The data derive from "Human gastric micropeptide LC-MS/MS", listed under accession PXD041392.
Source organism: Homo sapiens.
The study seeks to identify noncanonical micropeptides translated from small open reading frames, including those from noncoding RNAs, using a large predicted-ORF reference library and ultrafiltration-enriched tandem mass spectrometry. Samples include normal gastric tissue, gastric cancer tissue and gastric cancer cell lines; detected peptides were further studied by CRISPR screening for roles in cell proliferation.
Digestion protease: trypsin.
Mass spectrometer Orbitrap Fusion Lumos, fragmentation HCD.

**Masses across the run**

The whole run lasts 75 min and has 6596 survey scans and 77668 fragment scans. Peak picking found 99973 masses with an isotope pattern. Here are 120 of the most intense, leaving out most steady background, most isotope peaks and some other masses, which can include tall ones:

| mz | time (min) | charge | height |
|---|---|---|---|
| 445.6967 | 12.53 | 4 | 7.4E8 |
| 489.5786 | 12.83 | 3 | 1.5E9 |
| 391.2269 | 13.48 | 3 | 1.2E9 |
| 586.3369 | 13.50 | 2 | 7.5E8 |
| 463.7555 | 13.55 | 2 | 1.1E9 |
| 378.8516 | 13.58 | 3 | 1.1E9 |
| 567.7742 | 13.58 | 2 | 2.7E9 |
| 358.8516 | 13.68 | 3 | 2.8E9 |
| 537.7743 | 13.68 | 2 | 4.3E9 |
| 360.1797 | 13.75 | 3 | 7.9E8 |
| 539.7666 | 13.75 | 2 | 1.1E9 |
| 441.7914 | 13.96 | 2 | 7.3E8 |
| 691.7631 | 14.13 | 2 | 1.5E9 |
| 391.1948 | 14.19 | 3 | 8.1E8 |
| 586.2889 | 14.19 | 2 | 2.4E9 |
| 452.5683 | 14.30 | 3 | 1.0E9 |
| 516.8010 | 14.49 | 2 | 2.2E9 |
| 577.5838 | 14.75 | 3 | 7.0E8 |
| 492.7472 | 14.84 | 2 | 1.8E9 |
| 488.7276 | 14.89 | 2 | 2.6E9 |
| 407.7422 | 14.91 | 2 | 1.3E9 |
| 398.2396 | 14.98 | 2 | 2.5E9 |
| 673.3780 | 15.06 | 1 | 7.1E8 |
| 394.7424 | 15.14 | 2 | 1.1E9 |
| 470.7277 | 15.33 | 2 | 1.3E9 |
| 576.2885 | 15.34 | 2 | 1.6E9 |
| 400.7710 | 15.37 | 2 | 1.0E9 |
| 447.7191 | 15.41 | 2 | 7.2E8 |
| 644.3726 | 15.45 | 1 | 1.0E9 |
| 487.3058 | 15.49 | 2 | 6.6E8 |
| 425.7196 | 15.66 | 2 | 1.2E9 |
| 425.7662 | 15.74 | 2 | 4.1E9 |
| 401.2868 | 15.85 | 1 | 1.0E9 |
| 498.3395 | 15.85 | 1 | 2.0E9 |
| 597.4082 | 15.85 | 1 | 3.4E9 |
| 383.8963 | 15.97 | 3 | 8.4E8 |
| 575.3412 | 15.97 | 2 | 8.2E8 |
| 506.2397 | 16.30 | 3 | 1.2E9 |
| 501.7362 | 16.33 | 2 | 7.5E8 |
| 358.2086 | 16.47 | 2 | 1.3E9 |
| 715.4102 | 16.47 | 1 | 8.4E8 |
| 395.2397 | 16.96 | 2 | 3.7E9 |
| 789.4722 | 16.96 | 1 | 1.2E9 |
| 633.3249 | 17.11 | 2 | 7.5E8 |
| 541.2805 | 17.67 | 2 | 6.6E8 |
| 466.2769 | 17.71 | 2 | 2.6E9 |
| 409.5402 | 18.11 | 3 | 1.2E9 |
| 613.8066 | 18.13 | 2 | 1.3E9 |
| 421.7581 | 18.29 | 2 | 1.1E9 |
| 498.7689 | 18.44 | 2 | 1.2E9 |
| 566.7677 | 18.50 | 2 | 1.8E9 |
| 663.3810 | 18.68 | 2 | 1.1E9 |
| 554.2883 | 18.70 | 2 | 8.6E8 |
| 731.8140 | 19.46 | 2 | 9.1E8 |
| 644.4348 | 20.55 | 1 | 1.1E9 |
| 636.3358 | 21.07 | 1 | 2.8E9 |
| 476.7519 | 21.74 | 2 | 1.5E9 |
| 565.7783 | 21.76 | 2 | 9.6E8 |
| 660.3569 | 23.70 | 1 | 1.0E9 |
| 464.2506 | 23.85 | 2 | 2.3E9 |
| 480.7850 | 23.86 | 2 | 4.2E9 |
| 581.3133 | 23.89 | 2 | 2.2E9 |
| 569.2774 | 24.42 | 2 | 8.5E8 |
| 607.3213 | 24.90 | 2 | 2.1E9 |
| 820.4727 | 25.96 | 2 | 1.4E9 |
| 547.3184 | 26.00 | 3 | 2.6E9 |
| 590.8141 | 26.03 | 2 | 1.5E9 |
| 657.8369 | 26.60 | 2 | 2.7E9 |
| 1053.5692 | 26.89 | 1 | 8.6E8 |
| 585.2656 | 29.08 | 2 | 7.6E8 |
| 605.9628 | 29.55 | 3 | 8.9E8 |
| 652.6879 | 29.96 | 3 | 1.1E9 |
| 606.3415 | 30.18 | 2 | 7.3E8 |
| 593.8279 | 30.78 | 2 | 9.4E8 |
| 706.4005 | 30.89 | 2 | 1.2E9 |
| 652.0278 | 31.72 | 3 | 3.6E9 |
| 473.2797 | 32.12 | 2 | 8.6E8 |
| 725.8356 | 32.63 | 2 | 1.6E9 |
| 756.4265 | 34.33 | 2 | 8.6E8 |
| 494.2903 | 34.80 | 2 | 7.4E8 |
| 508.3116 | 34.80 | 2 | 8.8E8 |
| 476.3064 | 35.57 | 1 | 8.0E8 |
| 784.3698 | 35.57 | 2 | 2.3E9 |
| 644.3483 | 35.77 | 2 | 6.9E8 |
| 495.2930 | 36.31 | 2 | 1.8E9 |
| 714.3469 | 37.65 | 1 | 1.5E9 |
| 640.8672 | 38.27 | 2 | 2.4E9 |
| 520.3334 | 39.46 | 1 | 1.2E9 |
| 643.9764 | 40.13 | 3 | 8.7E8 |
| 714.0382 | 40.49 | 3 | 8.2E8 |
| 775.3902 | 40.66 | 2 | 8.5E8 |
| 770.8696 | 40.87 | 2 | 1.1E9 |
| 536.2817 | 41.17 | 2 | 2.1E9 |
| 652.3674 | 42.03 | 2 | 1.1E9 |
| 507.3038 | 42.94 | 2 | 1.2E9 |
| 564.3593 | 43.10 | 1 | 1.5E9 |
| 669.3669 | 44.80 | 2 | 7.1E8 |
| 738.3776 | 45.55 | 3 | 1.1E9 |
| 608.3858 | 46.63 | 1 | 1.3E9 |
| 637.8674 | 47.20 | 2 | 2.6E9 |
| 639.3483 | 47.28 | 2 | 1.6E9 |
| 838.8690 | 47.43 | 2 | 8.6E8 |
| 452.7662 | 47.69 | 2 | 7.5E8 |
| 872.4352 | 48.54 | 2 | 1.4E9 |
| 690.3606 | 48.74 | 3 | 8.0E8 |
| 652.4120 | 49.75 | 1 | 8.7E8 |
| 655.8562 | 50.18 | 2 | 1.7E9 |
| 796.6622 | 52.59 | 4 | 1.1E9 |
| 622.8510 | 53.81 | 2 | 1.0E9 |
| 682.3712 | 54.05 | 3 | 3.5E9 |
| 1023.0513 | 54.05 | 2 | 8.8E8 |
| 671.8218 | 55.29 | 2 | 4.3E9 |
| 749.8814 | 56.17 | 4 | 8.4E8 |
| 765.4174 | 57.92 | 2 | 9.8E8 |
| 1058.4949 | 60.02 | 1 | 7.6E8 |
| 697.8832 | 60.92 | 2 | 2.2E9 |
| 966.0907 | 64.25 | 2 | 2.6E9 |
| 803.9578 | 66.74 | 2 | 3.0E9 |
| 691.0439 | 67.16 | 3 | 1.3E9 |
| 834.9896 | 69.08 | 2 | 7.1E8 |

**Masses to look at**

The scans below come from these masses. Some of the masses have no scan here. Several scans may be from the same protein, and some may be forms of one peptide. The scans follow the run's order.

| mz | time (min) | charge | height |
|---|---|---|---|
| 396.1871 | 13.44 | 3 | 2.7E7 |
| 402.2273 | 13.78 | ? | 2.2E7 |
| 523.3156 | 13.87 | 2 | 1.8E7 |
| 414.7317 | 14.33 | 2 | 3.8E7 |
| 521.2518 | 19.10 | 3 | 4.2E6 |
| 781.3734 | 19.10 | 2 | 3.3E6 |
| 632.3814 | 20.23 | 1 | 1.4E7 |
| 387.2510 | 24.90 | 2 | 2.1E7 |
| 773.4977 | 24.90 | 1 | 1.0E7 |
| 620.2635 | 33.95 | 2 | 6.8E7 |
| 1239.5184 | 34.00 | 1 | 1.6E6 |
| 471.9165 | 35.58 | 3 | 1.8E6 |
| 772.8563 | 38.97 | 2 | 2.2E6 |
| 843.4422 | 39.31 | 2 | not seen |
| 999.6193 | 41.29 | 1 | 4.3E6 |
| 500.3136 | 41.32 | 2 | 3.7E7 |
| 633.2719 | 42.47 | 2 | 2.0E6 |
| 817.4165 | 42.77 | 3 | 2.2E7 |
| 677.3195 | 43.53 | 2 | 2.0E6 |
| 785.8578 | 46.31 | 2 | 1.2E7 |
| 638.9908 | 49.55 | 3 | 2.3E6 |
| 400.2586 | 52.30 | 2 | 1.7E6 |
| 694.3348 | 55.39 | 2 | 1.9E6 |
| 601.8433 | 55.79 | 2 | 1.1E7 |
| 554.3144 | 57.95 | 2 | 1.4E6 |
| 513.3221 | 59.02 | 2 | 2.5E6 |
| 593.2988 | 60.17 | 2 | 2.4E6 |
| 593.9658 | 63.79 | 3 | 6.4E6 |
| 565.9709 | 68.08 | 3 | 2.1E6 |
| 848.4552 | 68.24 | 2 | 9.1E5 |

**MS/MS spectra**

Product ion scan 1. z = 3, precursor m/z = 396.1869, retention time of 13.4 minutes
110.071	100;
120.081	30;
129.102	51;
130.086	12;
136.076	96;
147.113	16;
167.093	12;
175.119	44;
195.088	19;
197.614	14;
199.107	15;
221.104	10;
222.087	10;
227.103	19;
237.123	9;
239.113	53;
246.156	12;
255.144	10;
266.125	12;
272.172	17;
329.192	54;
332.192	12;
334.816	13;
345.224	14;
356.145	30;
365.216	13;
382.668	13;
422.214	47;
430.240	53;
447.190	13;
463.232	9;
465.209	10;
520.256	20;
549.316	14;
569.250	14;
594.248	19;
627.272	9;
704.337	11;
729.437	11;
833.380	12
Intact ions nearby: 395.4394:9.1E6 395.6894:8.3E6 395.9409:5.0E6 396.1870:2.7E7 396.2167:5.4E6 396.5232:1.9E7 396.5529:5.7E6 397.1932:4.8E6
Assignment: THPEEYTGPR [high, 99%]
Source protein: Protein disulfide-isomerase A2 (PDIA2, Q13087)
Annotated peaks:
imm. H	110.07
imm. Y	136.08
y3	329.19
b2	239.11
y4	430.24
y1	175.12
internal-PEE	356.15
internal-PE	227.10
b5	594.25
y2	272.17
internal-PE-CO	199.11
y7-H2O	833.38
y6-H2O	704.34
y2-NH3	255.14
b2-H2O	221.10
b4	465.21

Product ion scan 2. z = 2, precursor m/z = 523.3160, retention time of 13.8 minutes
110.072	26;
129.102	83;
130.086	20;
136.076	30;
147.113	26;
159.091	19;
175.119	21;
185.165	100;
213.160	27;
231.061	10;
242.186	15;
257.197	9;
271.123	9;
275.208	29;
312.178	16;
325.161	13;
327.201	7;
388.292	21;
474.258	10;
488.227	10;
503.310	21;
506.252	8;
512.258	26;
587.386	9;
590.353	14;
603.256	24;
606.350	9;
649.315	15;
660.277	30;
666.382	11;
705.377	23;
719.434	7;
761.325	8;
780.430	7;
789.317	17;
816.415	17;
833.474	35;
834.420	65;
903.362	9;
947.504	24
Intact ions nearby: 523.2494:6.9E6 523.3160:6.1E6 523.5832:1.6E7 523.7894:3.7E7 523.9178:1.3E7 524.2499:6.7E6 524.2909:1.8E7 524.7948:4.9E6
Assignment: LVNLETTKK [high, 99%]
Source protein: Protein disulfide-isomerase A2 (PDIA2, Q13087)
Annotated peaks:
a2	185.17
y1-H2O	129.10
y7	833.47
y2	275.21
b2	213.16
y1	147.11
y1-NH3	130.09
y5	606.35
y2-H2O	257.20
y6	719.43
b3	327.20
Probable second peptide in the scan: VLEDSDLKK (2+), giving y3 388.29, y5 590.35, y6 705.38, y7 834.42, y8 947.50

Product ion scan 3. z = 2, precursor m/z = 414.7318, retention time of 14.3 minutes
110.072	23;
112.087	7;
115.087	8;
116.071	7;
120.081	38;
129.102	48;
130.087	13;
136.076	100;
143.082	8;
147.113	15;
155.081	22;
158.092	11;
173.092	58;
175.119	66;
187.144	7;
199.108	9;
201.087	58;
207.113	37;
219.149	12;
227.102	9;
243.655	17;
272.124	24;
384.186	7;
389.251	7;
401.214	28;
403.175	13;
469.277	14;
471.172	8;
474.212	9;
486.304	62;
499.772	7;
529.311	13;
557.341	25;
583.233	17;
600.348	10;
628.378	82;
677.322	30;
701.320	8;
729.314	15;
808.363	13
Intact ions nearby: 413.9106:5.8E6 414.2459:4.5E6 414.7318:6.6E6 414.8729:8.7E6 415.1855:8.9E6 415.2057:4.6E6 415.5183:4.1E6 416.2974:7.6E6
Assignment: AEAAPTLR [high, 99%]
Source protein: Protein disulfide-isomerase A2 (PDIA2, Q13087)
Annotated peaks:
y6	628.38
y1	175.12
y4	486.30
b2	201.09
a2	173.09
y5	557.34
b3	272.12
y4^2+	243.66
y4-NH3	469.28
y1-NH3	158.09
internal-PT	199.11
internal-AA	143.08
internal-AA-CO	115.09
y3	389.25
imm. R-NH3	112.09

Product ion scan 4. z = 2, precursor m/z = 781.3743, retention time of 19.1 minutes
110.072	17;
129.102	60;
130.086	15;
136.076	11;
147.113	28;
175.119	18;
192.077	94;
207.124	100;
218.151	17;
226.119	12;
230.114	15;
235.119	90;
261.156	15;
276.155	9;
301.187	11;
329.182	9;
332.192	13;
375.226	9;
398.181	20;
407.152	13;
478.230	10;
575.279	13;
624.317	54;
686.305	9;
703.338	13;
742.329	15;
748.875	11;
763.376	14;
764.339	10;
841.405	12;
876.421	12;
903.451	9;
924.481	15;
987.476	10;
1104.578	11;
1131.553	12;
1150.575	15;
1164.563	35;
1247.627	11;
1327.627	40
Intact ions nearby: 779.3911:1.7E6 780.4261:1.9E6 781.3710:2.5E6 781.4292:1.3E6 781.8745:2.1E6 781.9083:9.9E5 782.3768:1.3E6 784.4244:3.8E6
Assignment: [Delta:H(2)C(2)]-AHYGGFTVQNEANK [fairly high, 85%]
Source protein: Fibrinogen beta chain (FGB, P02675)
Annotated peaks:
a2	207.12
b2	235.12
y1-H2O	129.10
y12	1327.63
y11	1164.56
y1	147.11
b3	398.18
imm. H	110.07
y1-NH3	130.09
y2	261.16
b7-H2O	742.33
y6	703.34
y5	575.28
y3	332.19
b8-H2O	841.41
imm. Y	136.08
b9	987.48
internal-TVQ	329.18
y6-NH3	686.31
y8	903.45

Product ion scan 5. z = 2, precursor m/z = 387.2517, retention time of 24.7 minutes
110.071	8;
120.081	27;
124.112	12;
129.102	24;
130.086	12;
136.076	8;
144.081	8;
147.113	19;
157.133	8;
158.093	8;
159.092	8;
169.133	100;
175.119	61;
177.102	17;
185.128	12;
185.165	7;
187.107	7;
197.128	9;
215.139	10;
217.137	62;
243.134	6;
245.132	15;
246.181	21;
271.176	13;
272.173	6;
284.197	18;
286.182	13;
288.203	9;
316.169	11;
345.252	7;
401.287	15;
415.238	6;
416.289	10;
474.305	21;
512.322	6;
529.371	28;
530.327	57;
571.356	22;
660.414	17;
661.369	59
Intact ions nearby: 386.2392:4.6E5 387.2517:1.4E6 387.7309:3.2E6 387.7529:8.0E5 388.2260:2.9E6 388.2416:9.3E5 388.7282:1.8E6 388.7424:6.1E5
Assignment: LMLAVVK [high, 99%]
Source protein: Annexin A6 (ANXA6, P08133)
Annotated peaks:
a2	217.14
y5	529.37
y1-H2O	129.10
y2	246.18
y1	147.11
internal-LAV	284.20
y6	660.41
b2	245.13
y1-NH3	130.09
internal-MLA	316.17
y4	416.29
y3	345.25
internal-MLAV	415.24

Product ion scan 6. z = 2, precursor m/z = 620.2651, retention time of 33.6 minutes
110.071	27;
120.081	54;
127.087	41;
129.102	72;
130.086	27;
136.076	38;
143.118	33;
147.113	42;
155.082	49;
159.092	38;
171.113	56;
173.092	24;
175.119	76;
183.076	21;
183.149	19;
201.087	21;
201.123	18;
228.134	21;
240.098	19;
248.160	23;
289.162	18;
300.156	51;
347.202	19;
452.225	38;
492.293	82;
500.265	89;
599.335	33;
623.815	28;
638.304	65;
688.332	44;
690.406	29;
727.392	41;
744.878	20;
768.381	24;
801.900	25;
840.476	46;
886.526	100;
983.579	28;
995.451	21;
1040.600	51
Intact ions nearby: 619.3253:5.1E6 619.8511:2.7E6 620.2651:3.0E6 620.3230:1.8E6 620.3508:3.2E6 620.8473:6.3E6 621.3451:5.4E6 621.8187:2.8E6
Assignment: EDGGGWWYNR [high, 99%]
Source protein: Fibrinogen beta chain (FGB, P02675)
Annotated peaks:
y1	175.12
y4	638.30
imm. W	159.09
imm. Y	136.08
y3	452.23
y8	995.45
y2	289.16

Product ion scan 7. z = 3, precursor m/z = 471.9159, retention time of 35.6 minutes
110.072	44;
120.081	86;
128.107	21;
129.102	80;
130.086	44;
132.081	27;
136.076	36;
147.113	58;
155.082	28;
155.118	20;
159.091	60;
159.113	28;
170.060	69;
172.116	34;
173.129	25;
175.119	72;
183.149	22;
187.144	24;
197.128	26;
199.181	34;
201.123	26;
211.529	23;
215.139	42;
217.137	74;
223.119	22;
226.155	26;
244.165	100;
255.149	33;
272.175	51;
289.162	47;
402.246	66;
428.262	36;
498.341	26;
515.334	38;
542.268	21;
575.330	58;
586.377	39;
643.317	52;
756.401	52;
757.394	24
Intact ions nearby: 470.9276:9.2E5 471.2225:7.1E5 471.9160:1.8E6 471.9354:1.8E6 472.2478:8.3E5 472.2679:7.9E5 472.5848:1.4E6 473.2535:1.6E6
Assignment: LEDEAAAQALIGGR [fairly high, 90%]
Source protein: Protein disulfide-isomerase A2 (PDIA2, Q13087)
Annotated peaks:
y1	175.12
y4	402.25
y3	289.16
a2	215.14
y5	515.33

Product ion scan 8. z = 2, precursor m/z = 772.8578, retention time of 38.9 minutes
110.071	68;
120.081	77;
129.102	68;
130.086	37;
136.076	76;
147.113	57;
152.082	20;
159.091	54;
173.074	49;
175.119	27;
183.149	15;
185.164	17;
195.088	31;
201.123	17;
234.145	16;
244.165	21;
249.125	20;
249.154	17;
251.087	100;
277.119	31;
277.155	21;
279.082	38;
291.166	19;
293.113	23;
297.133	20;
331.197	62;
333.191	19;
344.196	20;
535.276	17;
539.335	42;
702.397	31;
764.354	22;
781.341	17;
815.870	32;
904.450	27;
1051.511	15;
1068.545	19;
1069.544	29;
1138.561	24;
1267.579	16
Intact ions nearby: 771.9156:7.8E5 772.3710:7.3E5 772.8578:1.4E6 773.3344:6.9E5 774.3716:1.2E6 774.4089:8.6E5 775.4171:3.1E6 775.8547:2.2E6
Assignment: HGTDDGVVWMNWK [fairly high, 90%]
Source protein: Fibrinogen beta chain (FGB, P02675)
Annotated peaks:
imm. H	110.07
y1-H2O	129.10
y1	147.11
imm. W	159.09
y1-NH3	130.09
b2	195.09
y5	764.35
y2	333.19
b8	781.34

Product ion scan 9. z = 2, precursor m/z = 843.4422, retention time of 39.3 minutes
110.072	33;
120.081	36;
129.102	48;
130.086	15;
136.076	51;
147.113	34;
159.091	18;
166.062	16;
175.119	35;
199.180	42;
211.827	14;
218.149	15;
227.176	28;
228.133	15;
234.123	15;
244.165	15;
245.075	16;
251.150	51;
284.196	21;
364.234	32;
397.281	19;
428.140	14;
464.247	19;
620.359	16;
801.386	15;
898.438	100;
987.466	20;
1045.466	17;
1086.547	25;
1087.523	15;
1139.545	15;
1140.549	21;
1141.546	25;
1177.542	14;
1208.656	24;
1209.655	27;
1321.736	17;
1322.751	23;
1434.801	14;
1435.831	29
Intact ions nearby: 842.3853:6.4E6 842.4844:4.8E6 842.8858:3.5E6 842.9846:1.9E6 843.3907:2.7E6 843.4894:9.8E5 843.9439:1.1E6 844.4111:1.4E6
Assignment: LILGLMM[Oxidation]PPAHYDAK [fairly high, 90%] or LILGLM[Oxidation]MPPAHYDAK [very low, 5%]
Source protein: Annexin A6 (ANXA6, P08133)
Annotated peaks (best match):
y8	898.44
imm. Y	136.08
y1-H2O	129.10
a2	199.18
y1	147.11
imm. H	110.07
b2	227.18
internal-ILG	284.20
b4	397.28
y9	1045.47
y1-NH3	130.09
y7	801.39
y2	218.15

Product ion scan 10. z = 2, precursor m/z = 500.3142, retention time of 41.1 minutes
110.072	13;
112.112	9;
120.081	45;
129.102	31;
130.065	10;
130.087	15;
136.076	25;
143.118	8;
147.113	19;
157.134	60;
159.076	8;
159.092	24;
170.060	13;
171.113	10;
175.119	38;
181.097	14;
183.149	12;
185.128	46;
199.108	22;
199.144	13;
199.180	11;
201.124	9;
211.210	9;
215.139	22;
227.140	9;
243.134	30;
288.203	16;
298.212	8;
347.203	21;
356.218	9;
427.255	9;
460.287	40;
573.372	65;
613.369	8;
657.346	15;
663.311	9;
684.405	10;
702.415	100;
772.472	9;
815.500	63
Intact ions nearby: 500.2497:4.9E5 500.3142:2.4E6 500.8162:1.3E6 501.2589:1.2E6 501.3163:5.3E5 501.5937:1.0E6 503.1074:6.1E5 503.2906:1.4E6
Assignment: ALIEILATR [high, 99%]
Source protein: Annexin A6 (ANXA6, P08133)
Annotated peaks:
y6	702.42
y5	573.37
y7	815.50
a2	157.13
b2	185.13
y4	460.29
y1	175.12
internal-IE	243.13
internal-IE-CO	215.14
y3	347.20
y6-H2O	684.41
internal-LIE	356.22
b4	427.26
b3	298.21

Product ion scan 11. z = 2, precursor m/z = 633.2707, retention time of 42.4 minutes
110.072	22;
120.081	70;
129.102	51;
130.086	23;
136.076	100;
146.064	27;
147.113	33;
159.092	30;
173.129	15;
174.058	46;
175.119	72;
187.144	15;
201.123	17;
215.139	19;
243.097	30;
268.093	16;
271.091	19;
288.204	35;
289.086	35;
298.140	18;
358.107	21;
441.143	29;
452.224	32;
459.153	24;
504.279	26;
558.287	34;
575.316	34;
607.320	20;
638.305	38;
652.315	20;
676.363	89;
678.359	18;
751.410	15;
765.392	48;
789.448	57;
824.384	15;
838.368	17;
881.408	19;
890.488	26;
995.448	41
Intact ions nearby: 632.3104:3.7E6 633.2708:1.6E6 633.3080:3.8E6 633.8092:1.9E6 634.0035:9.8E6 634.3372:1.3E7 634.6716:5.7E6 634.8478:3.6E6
Compared with scan 6, this peptide measures about 26.01 Da heavier. The peaks in common include scan 6's y1, y3, y4 and y8.
Assignment: [Delta:H(2)C(2)]-EDGGGWWYNR [fairly high, 85%]
Source protein: Fibrinogen beta chain (FGB, P02675)
Annotated peaks:
imm. Y	136.08
y1	175.12
y8	995.45
y4	638.31
y3	452.22
imm. W	159.09
a2	243.10
b2	271.09
y6	881.41
y5	824.38

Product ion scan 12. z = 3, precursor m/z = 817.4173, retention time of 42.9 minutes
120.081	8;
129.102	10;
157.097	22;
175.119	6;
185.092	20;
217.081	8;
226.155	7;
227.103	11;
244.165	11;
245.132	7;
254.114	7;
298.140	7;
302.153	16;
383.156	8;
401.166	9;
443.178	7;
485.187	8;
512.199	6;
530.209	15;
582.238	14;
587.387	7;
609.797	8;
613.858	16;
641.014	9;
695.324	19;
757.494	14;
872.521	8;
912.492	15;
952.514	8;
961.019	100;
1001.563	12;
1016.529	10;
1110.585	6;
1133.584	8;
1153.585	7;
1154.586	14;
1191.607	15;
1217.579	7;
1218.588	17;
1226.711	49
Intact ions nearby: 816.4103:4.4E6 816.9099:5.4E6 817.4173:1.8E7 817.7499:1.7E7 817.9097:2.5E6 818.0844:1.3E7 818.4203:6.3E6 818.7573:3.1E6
Assignment: SPSEEPPEEEIPKEDGILVLSR [fairly high, 90%]
Source protein: Protein disulfide-isomerase A2 (PDIA2, Q13087)
Annotated peaks:
y17^2+	961.02
y11	1226.71
a2	157.10
b2	185.09
internal-PPEEEI	695.32
y11^2+	613.86
b5	530.21
y16^2+	912.49
internal-PPEEE	582.24
y7	757.49
y9	1001.56
internal-EP	227.10
y18-H2O^2+	1016.53
b4	401.17
b4-H2O	383.16
y20^2+	1133.58
internal-PEEE	485.19
y8	872.52
internal-SE	217.08
y17-NH3^2+	952.51
internal-PK	226.16
internal-PSEE	443.18
b3-H2O	254.11
y5	587.39
b5-H2O	512.20
y1	175.12

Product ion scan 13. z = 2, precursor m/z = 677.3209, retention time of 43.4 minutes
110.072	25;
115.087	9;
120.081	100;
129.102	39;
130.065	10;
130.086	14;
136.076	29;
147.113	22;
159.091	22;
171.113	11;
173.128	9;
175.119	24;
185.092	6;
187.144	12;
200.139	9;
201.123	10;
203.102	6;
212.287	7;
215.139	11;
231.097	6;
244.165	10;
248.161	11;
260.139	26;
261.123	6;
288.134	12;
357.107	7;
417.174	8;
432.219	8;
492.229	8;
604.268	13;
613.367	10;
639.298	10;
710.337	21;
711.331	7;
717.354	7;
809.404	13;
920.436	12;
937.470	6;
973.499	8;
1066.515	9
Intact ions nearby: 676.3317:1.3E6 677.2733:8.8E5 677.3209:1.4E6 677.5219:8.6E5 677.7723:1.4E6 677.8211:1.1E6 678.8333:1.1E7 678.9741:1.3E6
Assignment: [Delta:H(2)C(2)]-NFEQVAFDETK [fairly high, 85%]
Source protein: Protein disulfide-isomerase A2 (PDIA2, Q13087)
Annotated peaks:
imm. F	120.08
y1-H2O	129.10
a2	260.14
y1	147.11
y6	710.34
y1-NH3	130.09
y7	809.40
b2	288.13
y8-NH3	920.44
y2	248.16
internal-VA	171.11
y5	639.30
y9	1066.52
y4	492.23
b3	417.17
internal-ET-CO	203.10
y8	937.47
internal-ET	231.10

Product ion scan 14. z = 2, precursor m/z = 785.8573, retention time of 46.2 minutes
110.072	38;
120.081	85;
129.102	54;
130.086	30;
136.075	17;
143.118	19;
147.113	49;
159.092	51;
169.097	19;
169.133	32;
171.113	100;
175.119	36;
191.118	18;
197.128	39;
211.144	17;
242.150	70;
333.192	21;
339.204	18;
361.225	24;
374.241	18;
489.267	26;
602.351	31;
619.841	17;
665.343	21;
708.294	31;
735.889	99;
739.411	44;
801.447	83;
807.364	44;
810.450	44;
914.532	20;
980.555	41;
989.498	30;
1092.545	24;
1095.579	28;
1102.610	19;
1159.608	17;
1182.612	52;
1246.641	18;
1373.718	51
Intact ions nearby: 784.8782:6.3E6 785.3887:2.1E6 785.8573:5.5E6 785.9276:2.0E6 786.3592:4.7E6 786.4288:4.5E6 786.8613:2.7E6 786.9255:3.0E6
Assignment: [Delta:H(2)C(2)]-HGTDDGVVWMNWK [very low, 30%]
Source protein: Fibrinogen beta chain (FGB, P02675), if the peptide is right
Annotated peaks:
y1-H2O	129.10
imm. W	159.09
y1	147.11
b8	807.36
imm. H	110.07
b7	708.29
y1-NH3	130.09
y2	333.19

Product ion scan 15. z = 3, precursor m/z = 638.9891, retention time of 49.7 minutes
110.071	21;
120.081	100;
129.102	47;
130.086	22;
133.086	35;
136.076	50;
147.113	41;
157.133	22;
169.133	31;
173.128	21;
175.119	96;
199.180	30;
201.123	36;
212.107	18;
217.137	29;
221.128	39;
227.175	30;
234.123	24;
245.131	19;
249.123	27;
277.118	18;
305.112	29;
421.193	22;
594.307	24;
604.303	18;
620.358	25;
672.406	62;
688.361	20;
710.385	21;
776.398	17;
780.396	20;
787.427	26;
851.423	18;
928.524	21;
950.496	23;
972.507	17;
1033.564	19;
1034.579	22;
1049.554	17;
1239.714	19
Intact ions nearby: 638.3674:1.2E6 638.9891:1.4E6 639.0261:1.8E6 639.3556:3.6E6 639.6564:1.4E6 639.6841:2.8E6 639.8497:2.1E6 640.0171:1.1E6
Assignment: NFEQVAFDETKNVFVK [low, 60%]
Source protein: Protein disulfide-isomerase A2 (PDIA2, Q13087), if the peptide is right
Annotated peaks:
imm. F	120.08
y1-H2O	129.10
y1	147.11
a2	234.12
y1-NH3	130.09

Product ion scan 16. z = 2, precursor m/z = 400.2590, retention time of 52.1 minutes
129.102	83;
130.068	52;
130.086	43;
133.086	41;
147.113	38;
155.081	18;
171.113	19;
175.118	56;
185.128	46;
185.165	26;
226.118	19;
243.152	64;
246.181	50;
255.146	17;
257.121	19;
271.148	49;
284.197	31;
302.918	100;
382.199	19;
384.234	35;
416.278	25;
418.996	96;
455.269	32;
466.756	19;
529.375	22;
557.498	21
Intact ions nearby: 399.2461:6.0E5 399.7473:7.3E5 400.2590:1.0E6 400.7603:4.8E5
Against scan 5, the neutral mass is about 26.01 Da heavier. Recurring here: scan 5's y1, y2 and y5. Moved by the same mass: that scan's b2 to 271.15.
Assignment: [Delta:H(2)C(2)]-LMLAVVK [fairly high, 90%]
Source protein: Annexin A6 (ANXA6, P08133)
Annotated peaks:
y1-H2O	129.10
a2	243.15
y2	246.18
b2	271.15
y1-NH3	130.09
y1	147.11
b3	384.23
b4	455.27
internal-LAV	284.20
y5	529.38

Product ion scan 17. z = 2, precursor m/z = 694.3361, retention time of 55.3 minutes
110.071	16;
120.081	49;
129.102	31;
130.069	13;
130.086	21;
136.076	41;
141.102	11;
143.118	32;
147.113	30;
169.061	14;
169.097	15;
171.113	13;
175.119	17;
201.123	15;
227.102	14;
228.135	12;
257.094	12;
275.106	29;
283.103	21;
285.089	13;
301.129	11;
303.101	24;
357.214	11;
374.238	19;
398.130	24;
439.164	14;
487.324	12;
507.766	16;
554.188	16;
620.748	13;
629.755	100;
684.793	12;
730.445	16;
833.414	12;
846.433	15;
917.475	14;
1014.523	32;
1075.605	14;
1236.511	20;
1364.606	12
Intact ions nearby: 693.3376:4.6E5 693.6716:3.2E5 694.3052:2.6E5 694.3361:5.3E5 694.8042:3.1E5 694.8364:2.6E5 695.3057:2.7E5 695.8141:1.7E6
Assignment: [Delta:H(2)C(2)]-EM[Oxidation]APAWEALAEK [low, 40%]
Source protein: Protein disulfide-isomerase A2 (PDIA2, Q13087), if the peptide is right
Annotated peaks:
y9	1014.52
y1-H2O	129.10
y1	147.11
a2	275.11
b2	303.10
y1-NH3	130.09
y9^2+	507.77
y7	846.43
y8	917.48
b2-H2O	285.09

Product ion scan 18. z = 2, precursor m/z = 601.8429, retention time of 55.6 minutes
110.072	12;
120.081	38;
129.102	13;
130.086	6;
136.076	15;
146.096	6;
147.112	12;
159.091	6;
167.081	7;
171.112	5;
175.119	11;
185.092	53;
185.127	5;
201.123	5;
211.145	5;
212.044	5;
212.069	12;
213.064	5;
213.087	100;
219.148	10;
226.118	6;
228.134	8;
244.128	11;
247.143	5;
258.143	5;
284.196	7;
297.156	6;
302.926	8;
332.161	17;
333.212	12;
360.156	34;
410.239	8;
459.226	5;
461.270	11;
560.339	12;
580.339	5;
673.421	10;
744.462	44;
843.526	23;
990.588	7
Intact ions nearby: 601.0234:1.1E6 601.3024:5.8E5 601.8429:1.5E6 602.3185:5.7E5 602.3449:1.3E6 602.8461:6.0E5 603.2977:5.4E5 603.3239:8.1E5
Assignment: [Delta:H(2)C(2)]-DAFVAIVQSVK [fairly high, 85%]
Source protein: Annexin A6 (ANXA6, P08133)
Annotated peaks:
b2	213.09
a2	185.09
y7	744.46
imm. F	120.08
b3	360.16
y8	843.53
a3	332.16
y1-H2O	129.10
y5	560.34
y3	333.21
y1	147.11
y4	461.27
internal-FV-CO	219.15
y6	673.42
internal-VQ	228.13
y9	990.59
internal-VAI	284.20
y1-NH3	130.09
b4	459.23
internal-FV	247.14
internal-AI	185.13
internal-VA	171.11

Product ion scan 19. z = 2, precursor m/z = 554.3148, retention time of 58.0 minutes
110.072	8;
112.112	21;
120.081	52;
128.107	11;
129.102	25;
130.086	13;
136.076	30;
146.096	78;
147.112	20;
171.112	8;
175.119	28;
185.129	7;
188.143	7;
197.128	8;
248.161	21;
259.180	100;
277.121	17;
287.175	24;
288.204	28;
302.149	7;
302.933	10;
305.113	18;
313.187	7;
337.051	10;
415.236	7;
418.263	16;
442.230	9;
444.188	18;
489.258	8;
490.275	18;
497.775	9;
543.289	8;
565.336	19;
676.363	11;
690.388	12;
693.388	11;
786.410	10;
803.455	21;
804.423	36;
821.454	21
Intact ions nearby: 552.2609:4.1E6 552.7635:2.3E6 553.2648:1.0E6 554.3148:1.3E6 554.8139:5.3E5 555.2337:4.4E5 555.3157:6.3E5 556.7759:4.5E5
Assignment: [Delta:H(2)C(2)]-LFQQFGLTK [fairly high, 85%]
Source protein: Protein disulfide-isomerase A2 (PDIA2, Q13087)
Annotated peaks:
a2	259.18
imm. F	120.08
y7-NH3	804.42
y1-H2O	129.10
b2	287.18
y7	821.45
a1	112.11
y2	248.16
y7-H2O	803.46
y1	147.11
y5	565.34
y4	418.26
y1-NH3	130.09
y6-NH3	676.36
y6	693.39
b4	543.29
internal-GL	171.11
b3	415.24

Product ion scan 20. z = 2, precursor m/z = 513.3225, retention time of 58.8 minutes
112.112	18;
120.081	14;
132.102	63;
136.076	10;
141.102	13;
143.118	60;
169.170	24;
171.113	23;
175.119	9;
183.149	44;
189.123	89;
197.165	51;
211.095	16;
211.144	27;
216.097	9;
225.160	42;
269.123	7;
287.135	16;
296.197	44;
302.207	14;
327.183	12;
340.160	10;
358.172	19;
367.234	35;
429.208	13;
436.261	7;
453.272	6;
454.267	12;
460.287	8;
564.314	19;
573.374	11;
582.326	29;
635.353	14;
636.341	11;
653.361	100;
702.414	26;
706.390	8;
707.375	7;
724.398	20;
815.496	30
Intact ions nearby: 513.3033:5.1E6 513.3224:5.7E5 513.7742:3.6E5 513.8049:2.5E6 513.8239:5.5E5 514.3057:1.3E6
Relative to scan 10, the neutral mass is about 26.02 Da heavier. Recurring here: scan 10's y1, y4, y5, y6 and y7. Shifted by that mass: scan 10's b2 to 211.14, b4 to 453.27.
Assignment: [Delta:H(2)C(2)]-ALIEILATR [medium, 70%]
Source protein: Annexin A6 (ANXA6, P08133), if the peptide is right
Annotated peaks:
a2	183.15
y7	815.50
b2	211.14
y6	702.41
y5	573.37
y1	175.12
y4	460.29
b4	453.27

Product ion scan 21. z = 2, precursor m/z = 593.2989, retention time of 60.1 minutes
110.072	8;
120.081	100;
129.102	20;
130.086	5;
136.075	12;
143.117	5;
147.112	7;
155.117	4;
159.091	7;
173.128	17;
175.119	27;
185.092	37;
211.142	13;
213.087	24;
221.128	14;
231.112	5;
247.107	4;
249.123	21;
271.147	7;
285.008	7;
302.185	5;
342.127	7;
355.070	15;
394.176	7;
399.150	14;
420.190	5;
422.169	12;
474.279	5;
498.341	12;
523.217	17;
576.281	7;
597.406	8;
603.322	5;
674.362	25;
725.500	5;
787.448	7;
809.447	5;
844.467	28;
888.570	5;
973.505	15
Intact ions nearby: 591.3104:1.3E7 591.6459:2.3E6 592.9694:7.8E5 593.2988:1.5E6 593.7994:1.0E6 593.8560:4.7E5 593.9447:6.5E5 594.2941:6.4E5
Assignment: [Delta:H(2)C(2)]-DAEGIAEWLR [fairly high, 85%]
Source protein: Protein disulfide-isomerase A2 (PDIA2, Q13087)
Annotated peaks:
a2	185.09
y7	844.47
y1	175.12
y5	674.36
b2	213.09
y8	973.51
b4	399.15
y6	787.45
imm. W	159.09
b3	342.13
y4	603.32
y3	474.28

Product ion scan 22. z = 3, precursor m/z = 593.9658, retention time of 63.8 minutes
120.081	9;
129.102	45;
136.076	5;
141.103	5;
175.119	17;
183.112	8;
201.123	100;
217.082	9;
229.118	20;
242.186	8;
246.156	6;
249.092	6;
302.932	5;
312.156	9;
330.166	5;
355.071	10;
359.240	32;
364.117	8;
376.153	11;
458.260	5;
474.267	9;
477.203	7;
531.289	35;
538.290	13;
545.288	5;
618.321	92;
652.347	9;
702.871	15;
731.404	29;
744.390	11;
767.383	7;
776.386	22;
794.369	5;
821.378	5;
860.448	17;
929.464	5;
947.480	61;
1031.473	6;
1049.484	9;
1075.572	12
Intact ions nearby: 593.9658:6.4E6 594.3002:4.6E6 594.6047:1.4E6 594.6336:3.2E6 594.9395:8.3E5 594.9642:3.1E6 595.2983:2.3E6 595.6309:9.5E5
Assignment: DLM[Oxidation]TDLKSEISGDLAR [high, 99%]
Source protein: Annexin A6 (ANXA6, P08133)
Annotated peaks:
a2	201.12
y6	618.32
y9	947.48
y5	531.29
y3	359.24
y7	731.40
y14^2+	776.39
b2	229.12
y8	860.45
y1	175.12
y13^2+	702.87
y10^2+	538.29
y10	1075.57
y14-CH4SO^2+	744.39
b3	376.15
b9	1049.48
y12^2+	652.35
internal-TD	217.08
b3-CH4SO	312.16
y4	474.27
internal-M[Oxidation]TD	364.12
internal-LK	242.19
b4	477.20
y14-H2O^2+	767.38
internal-M[Oxidation]T	249.09
y2	246.16
b9-H2O	1031.47
y9-H2O	929.46
internal-TDLK	458.26
internal-TDL	330.17

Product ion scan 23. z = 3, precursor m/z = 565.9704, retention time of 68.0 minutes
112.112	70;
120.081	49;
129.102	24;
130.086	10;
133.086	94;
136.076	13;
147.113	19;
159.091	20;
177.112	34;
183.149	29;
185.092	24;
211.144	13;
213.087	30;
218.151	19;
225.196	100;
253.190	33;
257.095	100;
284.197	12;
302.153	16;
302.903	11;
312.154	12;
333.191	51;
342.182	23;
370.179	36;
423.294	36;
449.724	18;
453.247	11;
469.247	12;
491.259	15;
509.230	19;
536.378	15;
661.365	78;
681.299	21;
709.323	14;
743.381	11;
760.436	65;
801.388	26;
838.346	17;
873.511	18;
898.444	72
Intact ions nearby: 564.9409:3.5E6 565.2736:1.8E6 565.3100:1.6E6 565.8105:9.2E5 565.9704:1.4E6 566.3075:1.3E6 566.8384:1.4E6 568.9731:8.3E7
Against scan 9, the neutral mass is about 10.02 Da heavier. Recurring here: scan 9's y1, y2, y7 and y8.
Assignment: [Delta:H(2)C(2)]-LILGLMMPPAHYDAK [fairly high, 90%]
Source protein: Annexin A6 (ANXA6, P08133)
Annotated peaks:
a2	225.20
y8	898.44
a1	112.11
b4	423.29
b2	253.19
y7	801.39
y1-H2O	129.10
internal-PPAHYD	681.30
y2	218.15
y1	147.11
y8^2+	449.72
internal-GLM	302.15
b5	536.38
imm. Y	136.08
internal-ILG	284.20
y1-NH3	130.09

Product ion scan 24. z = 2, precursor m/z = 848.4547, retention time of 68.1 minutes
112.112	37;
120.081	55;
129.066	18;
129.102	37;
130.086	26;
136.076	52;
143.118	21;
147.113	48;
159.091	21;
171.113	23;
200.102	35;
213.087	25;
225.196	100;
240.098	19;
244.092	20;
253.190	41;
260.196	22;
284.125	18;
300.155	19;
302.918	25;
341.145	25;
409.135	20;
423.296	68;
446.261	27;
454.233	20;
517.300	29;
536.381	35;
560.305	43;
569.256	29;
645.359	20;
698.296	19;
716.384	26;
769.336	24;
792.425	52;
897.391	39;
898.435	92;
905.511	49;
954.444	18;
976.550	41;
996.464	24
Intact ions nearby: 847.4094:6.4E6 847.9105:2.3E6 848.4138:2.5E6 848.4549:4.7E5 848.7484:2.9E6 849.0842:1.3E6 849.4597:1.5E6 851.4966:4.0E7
Assignment: [Delta:H(2)C(2)]-LILGLMMPPAHYDAK [low, 40%]
Source protein: Annexin A6 (ANXA6, P08133), if the peptide is right
Annotated peaks:
a2	225.20
y8	898.44
b4	423.30
imm. Y	136.08
y1	147.11
b2	253.19
y1-H2O	129.10
a1	112.11
b5	536.38
y1-NH3	130.09

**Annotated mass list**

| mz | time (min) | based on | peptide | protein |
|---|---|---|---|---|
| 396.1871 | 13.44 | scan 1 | THPEEYTGPR | PDIA2 |
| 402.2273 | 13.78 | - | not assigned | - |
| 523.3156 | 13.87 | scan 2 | LVNLETTKK | PDIA2 |
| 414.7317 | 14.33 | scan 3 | AEAAPTLR | PDIA2 |
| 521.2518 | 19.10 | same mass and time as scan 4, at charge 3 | [Delta:H(2)C(2)]-AHYGGFTVQNEANK | FGB |
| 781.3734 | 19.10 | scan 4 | [Delta:H(2)C(2)]-AHYGGFTVQNEANK | FGB |
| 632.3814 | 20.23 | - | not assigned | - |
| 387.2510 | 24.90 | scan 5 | LMLAVVK | ANXA6 |
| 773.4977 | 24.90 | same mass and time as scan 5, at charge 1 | LMLAVVK | ANXA6 |
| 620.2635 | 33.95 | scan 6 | EDGGGWWYNR | FGB |
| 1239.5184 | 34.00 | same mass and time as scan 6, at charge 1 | EDGGGWWYNR | FGB |
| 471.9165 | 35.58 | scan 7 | LEDEAAAQALIGGR | PDIA2 |
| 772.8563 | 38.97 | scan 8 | HGTDDGVVWMNWK | FGB |
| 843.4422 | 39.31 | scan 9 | LILGLMM[Oxidation]PPAHYDAK (site uncertain) | ANXA6 |
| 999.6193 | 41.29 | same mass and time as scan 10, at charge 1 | ALIEILATR | ANXA6 |
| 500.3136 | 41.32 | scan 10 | ALIEILATR | ANXA6 |
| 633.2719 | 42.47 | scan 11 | [Delta:H(2)C(2)]-EDGGGWWYNR | FGB |
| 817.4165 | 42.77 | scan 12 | SPSEEPPEEEIPKEDGILVLSR | PDIA2 |
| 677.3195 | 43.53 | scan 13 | [Delta:H(2)C(2)]-NFEQVAFDETK | PDIA2 |
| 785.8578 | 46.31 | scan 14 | [Delta:H(2)C(2)]-HGTDDGVVWMNWK (only a guess) | FGB, if the peptide is right |
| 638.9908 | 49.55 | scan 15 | NFEQVAFDETKNVFVK (uncertain) | PDIA2, if the peptide is right |
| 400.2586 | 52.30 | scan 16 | [Delta:H(2)C(2)]-LMLAVVK | ANXA6 |
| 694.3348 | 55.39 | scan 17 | [Delta:H(2)C(2)]-EM[Oxidation]APAWEALAEK (only a guess) | PDIA2, if the peptide is right |
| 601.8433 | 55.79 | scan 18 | [Delta:H(2)C(2)]-DAFVAIVQSVK | ANXA6 |
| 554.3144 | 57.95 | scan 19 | [Delta:H(2)C(2)]-LFQQFGLTK | PDIA2 |
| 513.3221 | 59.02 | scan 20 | [Delta:H(2)C(2)]-ALIEILATR (uncertain) | ANXA6, if the peptide is right |
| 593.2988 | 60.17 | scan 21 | [Delta:H(2)C(2)]-DAEGIAEWLR | PDIA2 |
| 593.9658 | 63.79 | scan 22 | DLM[Oxidation]TDLKSEISGDLAR | ANXA6 |
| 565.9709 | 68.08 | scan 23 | [Delta:H(2)C(2)]-LILGLMMPPAHYDAK | ANXA6 |
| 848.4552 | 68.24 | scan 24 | [Delta:H(2)C(2)]-LILGLMMPPAHYDAK (only a guess) | ANXA6, if the peptide is right |

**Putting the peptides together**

- Scans 1, 2, 3, 7, 12, 13, 19 and 21: 8 peptides of Protein disulfide-isomerase A2 (PDIA2, Q13087). These scans cover residues 28-49, 129-148, 158-171, 210-218, 330-346 and 397-407 of its 525 residues. Scans 15 and 17 may belong here too.
- Scans 4, 6, 8 and 11: 3 peptides of Fibrinogen beta chain (FGB, P02675). These scans cover residues 354-367, 427-436 and 459-471 of its 491 residues. Scan 14 may belong here too.
- Scans 5, 9, 10, 16, 18, 22 and 23: 5 peptides of Annexin A6 (ANXA6, P08133). These scans cover residues 241-247, 412-442, 457-465 and 588-598 of its 673 residues. Scans 20 and 24 may belong here too.